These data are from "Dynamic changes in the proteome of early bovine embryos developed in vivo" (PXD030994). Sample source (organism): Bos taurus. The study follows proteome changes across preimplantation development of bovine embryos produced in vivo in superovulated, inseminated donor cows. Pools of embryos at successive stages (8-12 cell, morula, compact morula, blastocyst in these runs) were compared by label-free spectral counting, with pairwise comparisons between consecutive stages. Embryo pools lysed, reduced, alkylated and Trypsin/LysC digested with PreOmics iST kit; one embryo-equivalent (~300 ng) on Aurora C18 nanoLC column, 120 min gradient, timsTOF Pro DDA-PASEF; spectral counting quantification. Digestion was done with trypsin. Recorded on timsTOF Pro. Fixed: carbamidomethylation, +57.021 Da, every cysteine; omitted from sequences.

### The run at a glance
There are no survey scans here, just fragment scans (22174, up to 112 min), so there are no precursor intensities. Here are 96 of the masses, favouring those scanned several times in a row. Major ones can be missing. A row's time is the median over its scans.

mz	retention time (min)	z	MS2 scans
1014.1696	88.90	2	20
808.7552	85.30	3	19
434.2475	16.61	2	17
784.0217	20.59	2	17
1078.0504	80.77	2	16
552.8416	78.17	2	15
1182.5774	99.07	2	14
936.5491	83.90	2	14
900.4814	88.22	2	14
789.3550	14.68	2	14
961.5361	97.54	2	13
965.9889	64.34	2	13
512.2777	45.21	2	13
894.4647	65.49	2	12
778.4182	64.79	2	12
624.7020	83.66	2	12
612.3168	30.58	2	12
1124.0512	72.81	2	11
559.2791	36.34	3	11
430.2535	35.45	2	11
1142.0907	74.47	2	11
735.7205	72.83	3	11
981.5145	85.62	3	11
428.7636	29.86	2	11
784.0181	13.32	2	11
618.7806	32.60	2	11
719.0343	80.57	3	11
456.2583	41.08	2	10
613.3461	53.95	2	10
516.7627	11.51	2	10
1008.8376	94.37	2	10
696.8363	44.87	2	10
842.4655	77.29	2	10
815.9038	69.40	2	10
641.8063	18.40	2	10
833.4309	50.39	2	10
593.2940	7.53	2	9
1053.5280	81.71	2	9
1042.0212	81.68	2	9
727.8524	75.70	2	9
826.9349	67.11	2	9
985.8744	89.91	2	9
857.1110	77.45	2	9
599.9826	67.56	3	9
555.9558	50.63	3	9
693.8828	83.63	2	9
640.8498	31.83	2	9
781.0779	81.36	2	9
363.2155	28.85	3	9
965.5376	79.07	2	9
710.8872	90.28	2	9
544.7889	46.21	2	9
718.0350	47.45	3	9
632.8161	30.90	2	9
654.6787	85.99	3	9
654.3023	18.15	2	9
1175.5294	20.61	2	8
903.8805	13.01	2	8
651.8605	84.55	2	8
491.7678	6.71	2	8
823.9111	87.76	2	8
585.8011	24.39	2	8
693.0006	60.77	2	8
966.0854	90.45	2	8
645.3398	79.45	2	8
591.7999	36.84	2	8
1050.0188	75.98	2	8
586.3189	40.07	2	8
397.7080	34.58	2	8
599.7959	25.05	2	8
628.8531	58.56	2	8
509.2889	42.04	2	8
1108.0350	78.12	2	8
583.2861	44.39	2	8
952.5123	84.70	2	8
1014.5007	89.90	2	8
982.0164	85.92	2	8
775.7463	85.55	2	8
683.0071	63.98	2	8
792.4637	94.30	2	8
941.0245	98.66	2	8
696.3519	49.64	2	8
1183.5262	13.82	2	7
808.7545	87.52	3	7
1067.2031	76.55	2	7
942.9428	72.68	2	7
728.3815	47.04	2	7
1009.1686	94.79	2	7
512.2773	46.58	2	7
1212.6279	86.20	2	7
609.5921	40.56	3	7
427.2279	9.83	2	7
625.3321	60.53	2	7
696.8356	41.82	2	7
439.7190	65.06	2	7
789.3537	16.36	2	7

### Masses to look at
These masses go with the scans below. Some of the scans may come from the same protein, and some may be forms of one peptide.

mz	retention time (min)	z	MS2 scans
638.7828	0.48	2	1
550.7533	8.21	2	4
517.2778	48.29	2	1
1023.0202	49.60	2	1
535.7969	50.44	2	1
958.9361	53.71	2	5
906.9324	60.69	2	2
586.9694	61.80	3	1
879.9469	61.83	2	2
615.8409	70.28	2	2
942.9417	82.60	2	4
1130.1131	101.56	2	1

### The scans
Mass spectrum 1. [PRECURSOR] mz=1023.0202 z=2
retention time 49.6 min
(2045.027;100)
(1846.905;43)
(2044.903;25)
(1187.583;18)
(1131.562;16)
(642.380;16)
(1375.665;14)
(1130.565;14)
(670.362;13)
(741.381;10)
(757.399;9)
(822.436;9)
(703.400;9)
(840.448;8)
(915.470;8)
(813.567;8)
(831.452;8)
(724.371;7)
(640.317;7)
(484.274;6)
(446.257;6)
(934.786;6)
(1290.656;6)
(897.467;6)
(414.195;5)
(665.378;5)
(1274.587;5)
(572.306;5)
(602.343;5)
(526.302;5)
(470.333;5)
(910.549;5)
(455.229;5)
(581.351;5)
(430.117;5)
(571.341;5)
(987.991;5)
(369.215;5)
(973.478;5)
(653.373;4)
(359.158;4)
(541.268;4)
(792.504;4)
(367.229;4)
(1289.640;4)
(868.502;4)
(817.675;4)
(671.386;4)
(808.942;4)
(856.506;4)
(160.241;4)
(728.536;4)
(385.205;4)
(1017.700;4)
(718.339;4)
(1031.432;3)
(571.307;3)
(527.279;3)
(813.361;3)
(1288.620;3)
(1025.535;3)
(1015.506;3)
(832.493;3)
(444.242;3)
Call: VVLGDSVSTGPSDQTGVAEVK (99%)
Protein: Guided entry of tail-anchored proteins factor (CAMLG, Q32LF9)
Identified fragments: 385.205 int(VLGD); 446.257 y4; 484.274 b5; 571.307 b6; 602.343 y6; 642.380 a7; 670.362 b7; 703.400 y7; 757.399 b8; 831.452 y8; 840.448 b9-H2O; 897.467 b10-H2O; 915.470 b10; 973.478 y20²⁺; 1015.506 y10-H2O; 1130.565 y11; 1131.562 y11 isotope; 1187.583 y12; 1288.620 y13; 1375.665 y14; 1846.905 y19; 2045.027 precursor

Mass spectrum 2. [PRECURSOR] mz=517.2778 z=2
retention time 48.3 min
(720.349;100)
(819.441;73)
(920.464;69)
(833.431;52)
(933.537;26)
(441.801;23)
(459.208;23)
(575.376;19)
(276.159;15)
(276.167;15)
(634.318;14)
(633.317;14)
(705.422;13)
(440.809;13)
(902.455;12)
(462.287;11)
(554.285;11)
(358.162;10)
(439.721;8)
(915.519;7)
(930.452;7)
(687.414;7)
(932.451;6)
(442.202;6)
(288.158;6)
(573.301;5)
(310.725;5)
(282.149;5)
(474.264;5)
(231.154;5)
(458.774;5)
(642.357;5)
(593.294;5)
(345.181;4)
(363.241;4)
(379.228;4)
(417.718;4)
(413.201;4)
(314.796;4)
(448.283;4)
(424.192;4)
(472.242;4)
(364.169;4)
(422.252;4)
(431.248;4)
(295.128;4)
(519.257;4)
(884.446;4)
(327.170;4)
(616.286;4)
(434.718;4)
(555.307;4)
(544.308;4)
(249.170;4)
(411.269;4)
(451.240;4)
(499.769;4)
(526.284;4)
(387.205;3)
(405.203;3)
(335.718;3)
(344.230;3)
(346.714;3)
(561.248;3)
Call: LSLSDIETR (99%)
Protein: Phosphate transporter (SLC20A1, F1MLZ2)
Identified fragments: 276.167 y2; 358.162 int(DIE); 405.203 y3; 459.208 int(DIET); 616.286 y5-NH3; 633.317 y5; 720.349 y6; 833.431 y7; 902.455 y8-H2O; 920.464 y8

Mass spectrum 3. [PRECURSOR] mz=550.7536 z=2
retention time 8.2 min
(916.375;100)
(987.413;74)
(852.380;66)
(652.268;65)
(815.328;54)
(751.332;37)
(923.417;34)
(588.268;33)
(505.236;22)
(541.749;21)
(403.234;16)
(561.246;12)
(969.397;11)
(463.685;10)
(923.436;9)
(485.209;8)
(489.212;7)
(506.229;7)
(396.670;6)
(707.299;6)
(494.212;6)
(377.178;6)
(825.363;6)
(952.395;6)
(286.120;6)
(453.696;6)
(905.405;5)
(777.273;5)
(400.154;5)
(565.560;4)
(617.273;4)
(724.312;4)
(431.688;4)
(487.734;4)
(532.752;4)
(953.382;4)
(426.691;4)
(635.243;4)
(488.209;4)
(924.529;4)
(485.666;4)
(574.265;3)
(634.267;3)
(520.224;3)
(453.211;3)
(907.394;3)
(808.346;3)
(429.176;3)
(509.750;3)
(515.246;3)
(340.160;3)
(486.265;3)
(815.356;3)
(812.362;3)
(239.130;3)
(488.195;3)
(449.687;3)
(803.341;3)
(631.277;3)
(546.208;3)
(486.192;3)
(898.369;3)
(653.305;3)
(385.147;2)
Call: IATYM(ox)QSDR (99%)
Protein: Glutathione S-transferase (GSTM3, Q2KIV8)
Identified fragments: 377.178 y3; 449.687 y7-H2O²⁺; 485.209 y8-H2O²⁺; 488.209 y4-NH3; 494.212 y8²⁺; 505.236 y4; 541.749 precursor-H2O²⁺; 588.268 y5-CH4SO; 634.267 y5-H2O; 635.243 y5-NH3; 652.268 y5; 707.299 b6-NH3; 751.332 y6-CH4SO; 815.328 y6; 852.380 y7-CH4SO; 898.369 y7-H2O; 916.375 y7; 923.417 y8-CH4SO; 969.397 y8-H2O; 987.413 y8

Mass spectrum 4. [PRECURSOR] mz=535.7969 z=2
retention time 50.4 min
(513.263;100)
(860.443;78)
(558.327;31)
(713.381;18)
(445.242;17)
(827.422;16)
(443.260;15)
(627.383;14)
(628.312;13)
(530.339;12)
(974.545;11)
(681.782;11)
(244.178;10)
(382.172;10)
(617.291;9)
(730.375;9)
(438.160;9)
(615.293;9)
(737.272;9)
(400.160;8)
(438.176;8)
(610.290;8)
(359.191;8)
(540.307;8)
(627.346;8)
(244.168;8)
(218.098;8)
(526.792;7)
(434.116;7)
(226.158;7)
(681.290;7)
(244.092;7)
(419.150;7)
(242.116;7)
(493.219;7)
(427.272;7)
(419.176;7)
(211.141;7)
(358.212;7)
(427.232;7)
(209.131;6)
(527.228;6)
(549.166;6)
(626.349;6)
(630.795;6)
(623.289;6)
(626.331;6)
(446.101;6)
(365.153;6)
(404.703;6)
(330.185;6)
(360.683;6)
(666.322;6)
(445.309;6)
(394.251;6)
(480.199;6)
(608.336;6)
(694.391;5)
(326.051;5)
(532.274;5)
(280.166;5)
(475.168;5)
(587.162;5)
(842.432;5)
Call: IPFSKTYSK (90%)
Protein: Uncharacterized protein C12orf50 homolog (Q32KY7)
Identified fragments: 211.141 b2; 358.212 b3; 427.232 b4-H2O; 445.242 b4; 526.792 precursor-H2O²⁺; 608.336 y5-H2O; 626.349 y5; 713.381 y6; 842.432 y7-H2O; 860.443 y7

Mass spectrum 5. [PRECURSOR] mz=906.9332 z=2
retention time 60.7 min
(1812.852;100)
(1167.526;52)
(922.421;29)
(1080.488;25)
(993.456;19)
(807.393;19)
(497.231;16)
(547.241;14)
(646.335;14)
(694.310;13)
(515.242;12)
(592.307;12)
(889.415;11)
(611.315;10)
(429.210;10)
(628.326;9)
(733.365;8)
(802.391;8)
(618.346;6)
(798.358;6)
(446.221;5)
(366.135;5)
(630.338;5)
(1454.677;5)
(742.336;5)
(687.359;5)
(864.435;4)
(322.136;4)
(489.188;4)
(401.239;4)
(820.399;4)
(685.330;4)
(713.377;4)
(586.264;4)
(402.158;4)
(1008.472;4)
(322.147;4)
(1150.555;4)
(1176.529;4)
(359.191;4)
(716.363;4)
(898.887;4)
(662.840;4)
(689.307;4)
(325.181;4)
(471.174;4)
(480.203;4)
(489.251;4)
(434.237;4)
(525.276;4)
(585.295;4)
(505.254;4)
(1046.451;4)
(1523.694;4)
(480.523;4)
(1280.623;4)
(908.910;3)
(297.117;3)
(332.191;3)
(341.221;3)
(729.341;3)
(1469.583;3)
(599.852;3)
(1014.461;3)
Call: LSASSSISSADLFDEQR (99%)
Protein: ADP-ribosylation factor GTPase-activating protein 3 (ARFGAP3, Q17R07)
Identified fragments: 359.191 b4; 446.221 b5; 497.231 y8²⁺; 515.242 b6-H2O; 547.241 y4; 618.346 a7; 628.326 b7-H2O; 646.335 b7; 694.310 y5; 733.365 b8; 798.358 y15-NH3²⁺; 802.391 b9-H2O; 807.393 y6; 820.399 b9; 922.421 y7; 993.456 y8; 1080.488 y9; 1167.526 y10; 1454.677 y13; 1523.694 y14-H2O; 1812.852 precursor

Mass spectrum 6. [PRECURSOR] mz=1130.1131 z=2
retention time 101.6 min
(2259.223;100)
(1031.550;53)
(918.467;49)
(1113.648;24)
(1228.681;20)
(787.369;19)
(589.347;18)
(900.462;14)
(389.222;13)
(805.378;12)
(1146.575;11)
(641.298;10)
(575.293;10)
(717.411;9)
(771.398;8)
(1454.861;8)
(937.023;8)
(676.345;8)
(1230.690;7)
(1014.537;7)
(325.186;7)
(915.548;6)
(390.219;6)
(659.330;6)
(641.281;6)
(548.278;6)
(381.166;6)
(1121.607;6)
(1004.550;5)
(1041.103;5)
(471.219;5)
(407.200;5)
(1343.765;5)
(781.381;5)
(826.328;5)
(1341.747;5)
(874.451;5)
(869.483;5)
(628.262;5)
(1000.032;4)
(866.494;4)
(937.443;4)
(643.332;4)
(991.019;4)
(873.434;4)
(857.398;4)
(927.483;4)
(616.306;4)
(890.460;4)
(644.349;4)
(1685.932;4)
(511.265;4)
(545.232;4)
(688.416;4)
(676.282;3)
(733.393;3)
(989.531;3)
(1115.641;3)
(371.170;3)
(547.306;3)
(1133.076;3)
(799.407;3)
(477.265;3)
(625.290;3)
Call: FLQWTELLDPTNLVLSIEK (99%)
Protein: Sideroflexin-4 (SFXN4, Q3T0M2)
Identified fragments: 389.222 b3; 545.232 int(QWTE); 575.293 b4; 589.347 y5; 659.330 b5-NH3; 676.345 b5; 688.416 y6; 787.369 b6-H2O; 805.378 b6; 900.462 b7-H2O; 915.548 y8; 918.467 b7; 927.483 y16-NH3²⁺; 991.019 y17-H2O²⁺; 1000.032 y17²⁺; 1014.537 b8-NH3; 1031.550 b8; 1113.648 y10; 1121.607 precursor-NH3²⁺; 1146.575 b9; 1228.681 y11; 1341.747 y12; 1454.861 y13; 2259.223 precursor

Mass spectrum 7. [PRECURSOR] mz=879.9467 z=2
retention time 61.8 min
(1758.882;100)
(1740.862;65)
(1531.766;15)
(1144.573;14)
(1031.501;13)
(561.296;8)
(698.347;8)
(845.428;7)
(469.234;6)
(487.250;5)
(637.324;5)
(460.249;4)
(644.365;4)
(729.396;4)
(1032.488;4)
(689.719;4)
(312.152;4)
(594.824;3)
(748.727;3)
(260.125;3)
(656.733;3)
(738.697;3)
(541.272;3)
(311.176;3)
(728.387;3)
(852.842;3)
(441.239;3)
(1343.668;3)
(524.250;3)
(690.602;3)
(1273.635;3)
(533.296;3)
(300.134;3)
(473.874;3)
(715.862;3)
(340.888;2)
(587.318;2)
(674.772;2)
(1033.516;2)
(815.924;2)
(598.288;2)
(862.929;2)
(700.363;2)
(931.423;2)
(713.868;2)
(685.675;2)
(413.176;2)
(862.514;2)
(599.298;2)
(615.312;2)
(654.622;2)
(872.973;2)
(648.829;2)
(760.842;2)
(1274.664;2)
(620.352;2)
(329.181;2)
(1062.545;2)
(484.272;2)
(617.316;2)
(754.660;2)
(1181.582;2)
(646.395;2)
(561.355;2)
Call: QVTSAQLWFHTGLDR (99%)
Protein: Inhibin alpha chain (INHA, P07994)
Identified fragments: 260.125 int(TSA); 311.176 b3-H2O; 312.152 b3-NH3; 329.181 b3; 460.249 y4; 469.234 b5-H2O; 487.250 b5; 561.296 y5; 598.288 b6-NH3; 615.312 b6; 698.347 y6; 715.862 y12²⁺; 728.387 b7; 815.924 y14²⁺; 845.428 y7; 1031.501 y8; 1144.573 y9; 1181.582 b10-NH3; 1343.668 y11; 1531.766 y13; 1758.882 precursor

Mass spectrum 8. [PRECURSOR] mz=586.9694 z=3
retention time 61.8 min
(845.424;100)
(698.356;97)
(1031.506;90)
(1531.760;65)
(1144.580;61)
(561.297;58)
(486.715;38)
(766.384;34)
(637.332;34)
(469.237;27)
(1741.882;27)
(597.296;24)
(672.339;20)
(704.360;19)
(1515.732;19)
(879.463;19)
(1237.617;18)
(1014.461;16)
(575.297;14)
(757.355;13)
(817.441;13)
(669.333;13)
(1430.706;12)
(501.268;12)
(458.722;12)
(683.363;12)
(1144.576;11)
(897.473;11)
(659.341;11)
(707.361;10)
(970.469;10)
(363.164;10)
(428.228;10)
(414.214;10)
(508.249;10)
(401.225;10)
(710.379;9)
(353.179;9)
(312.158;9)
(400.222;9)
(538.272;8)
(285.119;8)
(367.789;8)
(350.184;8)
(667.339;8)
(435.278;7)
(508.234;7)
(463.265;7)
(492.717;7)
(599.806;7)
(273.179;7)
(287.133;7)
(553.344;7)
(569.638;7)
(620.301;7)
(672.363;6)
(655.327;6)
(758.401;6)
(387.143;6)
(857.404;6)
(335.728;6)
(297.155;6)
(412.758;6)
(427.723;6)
Same neutral mass as scan 7, in a different charge state and at about the same time. Recurring here: scan 7's y5, y6, y7, y8, y9 and y13.
Call: QVTSAQLWFHTGLDR (99%)
Protein: Inhibin alpha chain (INHA, P07994)
Identified fragments: 287.133 int(SAQ); 312.158 b3-NH3; 414.214 y7-H2O²⁺; 428.228 int(QLW); 469.237 b5-H2O; 561.297 y5; 575.297 int(QLWF); 597.296 b6-H2O; 599.806 b10²⁺; 672.339 y11²⁺; 698.356 y6; 710.379 b7-H2O; 766.384 y13²⁺; 845.424 y7; 1014.461 y8-NH3; 1031.506 y8; 1144.580 y9; 1430.706 y12; 1531.760 y13

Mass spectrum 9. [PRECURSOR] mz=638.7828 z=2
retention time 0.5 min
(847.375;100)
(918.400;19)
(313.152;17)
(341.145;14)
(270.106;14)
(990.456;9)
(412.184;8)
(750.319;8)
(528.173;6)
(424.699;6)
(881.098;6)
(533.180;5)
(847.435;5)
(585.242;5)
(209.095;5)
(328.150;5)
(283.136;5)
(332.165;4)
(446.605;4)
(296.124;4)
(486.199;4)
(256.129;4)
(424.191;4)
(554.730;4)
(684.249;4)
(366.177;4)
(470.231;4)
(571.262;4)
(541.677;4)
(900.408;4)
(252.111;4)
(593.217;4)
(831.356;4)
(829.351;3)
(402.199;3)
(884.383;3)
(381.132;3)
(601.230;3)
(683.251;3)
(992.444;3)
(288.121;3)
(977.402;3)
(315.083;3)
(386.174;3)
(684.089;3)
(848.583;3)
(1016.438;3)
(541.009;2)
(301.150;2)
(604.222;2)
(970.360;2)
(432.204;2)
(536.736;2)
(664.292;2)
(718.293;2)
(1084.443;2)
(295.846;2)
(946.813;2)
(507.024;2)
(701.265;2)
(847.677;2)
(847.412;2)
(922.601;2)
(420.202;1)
Call: EGTAAPSENGDTK (90%)
Protein: High mobility group nucleosome-binding domain-containing protein 3 (HMGN3, Q3ZBV4)
Identified fragments: 256.129 int(APS); 270.106 b3-H2O; 288.121 b3; 301.150 int(GTAA); 341.145 b4-H2O; 402.199 y4-H2O; 412.184 b5-H2O; 420.202 y4; 424.191 y8²⁺; 536.736 y11-H2O²⁺; 750.319 y7; 829.351 y8-H2O; 847.375 y8; 900.408 y9-H2O; 918.400 y9

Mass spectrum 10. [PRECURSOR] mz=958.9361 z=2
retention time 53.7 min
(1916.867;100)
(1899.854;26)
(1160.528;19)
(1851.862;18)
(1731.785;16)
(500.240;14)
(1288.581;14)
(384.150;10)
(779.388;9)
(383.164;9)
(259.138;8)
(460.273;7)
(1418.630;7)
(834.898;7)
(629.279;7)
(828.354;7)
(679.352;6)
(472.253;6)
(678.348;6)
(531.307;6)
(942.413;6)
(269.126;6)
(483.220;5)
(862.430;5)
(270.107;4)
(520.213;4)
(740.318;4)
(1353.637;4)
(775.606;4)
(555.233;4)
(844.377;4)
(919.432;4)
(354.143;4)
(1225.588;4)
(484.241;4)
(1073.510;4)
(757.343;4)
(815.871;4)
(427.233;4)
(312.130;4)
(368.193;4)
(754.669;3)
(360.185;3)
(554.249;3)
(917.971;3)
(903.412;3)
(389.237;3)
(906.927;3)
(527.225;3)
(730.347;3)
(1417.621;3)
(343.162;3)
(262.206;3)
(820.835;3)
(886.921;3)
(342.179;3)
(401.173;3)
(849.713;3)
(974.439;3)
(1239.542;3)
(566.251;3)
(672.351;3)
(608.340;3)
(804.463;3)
Call: NATNVEQSFM(ox)TM(ox)AAEIK (99%)
Protein: small monomeric GTPase (RAB1A, A0A3Q1N147)
Identified fragments: 259.138 a3; 269.126 b3-H2O; 270.107 b3-NH3; 383.164 b4-H2O; 384.150 b4-NH3; 389.237 y3; 401.173 b4; 460.273 y4; 483.220 b5-NH3; 500.240 b5; 531.307 y5; 629.279 b6; 678.348 y6; 740.318 b7-NH3; 757.343 b7; 779.388 y7; 815.871 y14²⁺; 844.377 b8; 862.430 y8-CH4SO; 1073.510 y9; 1160.528 y10; 1239.542 b11; 1288.581 y11; 1417.621 y12; 1731.785 y15; 1916.867 precursor

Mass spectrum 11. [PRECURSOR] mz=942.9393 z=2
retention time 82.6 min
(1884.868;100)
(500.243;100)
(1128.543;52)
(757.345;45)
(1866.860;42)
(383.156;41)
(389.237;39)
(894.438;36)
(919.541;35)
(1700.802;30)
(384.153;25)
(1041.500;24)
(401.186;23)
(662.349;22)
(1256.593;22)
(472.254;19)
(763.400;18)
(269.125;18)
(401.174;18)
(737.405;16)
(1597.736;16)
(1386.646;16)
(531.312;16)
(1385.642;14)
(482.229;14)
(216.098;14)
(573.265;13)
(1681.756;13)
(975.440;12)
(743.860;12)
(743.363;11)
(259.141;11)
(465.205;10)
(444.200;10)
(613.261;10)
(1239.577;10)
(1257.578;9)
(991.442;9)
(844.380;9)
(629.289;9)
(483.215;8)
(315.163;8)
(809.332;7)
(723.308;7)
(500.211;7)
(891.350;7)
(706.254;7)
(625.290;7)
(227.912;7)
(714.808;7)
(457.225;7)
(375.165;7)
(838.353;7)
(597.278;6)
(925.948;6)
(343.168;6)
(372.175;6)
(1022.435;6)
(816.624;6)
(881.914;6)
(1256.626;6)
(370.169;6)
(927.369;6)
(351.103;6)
Against scan 10, this peptide measures about 31.99 Da lighter. Shared peaks include that scan's b4, b5, b6, b7, b8, y3 and y5. Shifted by that mass: that scan's y9 to 1041.500, y10 to 1128.543, y11 to 1256.593, y12 to 1385.642.
Call: NATNVEQSFMTMAAEIK (98%)
Protein: small monomeric GTPase (RAB1A, A0A3Q1N147)
Identified fragments: 216.098 int(TN); 259.141 a3; 269.125 b3-H2O; 315.163 int(TNV); 375.165 int(TMAA); 384.153 b4-NH3; 389.237 y3; 401.174 b4; 482.229 b5-H2O; 483.215 b5-NH3; 500.243 b5; 531.312 y5; 629.289 b6; 662.349 y6; 757.345 b7; 763.400 y7; 844.380 b8; 894.438 y8; 991.442 b9; 1041.500 y9; 1128.543 y10; 1239.577 y11-NH3; 1256.593 y11; 1385.642 y12; 1386.646 y12 isotope; 1681.756 y15-H2O; 1884.868 precursor

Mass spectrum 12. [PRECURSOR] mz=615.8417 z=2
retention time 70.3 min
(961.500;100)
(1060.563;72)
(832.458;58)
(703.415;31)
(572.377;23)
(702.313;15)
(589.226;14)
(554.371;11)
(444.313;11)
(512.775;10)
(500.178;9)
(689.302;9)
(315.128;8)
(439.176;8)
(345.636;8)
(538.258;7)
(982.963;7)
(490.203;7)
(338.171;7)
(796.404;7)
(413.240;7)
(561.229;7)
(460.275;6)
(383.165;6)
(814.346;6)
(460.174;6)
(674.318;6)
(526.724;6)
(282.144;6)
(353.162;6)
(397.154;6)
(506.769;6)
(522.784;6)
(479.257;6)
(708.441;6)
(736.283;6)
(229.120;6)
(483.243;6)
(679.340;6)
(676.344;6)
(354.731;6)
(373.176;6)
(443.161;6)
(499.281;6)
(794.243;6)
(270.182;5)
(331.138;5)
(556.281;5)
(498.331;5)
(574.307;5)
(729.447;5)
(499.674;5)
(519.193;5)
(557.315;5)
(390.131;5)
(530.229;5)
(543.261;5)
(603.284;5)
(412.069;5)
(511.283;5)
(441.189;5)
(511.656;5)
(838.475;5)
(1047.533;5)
Call: AVVEEMQALLK (99%)
Protein: Transducin beta-like protein 2 (TBL2, Q0P5H6)
Identified fragments: 229.120 int(VE); 270.182 b3; 390.131 int(EEM); 444.313 y4; 572.377 y5; 703.415 y6; 832.458 y7; 961.500 y8; 1060.563 y9

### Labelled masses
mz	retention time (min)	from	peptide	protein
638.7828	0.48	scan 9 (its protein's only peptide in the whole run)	EGTAAPSENGDTK	HMGN3 (rests on one peptide)
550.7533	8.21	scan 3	IATYM(ox)QSDR	GSTM3
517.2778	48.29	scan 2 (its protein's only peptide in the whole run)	LSLSDIETR	SLC20A1 (rests on one peptide)
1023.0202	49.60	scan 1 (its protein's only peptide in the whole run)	VVLGDSVSTGPSDQTGVAEVK	CAMLG (rests on one peptide)
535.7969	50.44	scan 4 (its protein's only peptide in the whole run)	IPFSKTYSK	Uncharacterized protein C12orf50 homolog (Q32KY7) (rests on one peptide)
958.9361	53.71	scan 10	NATNVEQSFM(ox)TM(ox)AAEIK	RAB1A
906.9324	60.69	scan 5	LSASSSISSADLFDEQR	ARFGAP3
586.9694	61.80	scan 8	QVTSAQLWFHTGLDR	INHA
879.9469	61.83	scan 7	QVTSAQLWFHTGLDR	INHA
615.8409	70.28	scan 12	AVVEEMQALLK	TBL2
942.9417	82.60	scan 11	NATNVEQSFMTMAAEIK	RAB1A
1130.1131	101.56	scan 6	FLQWTELLDPTNLVLSIEK	SFXN4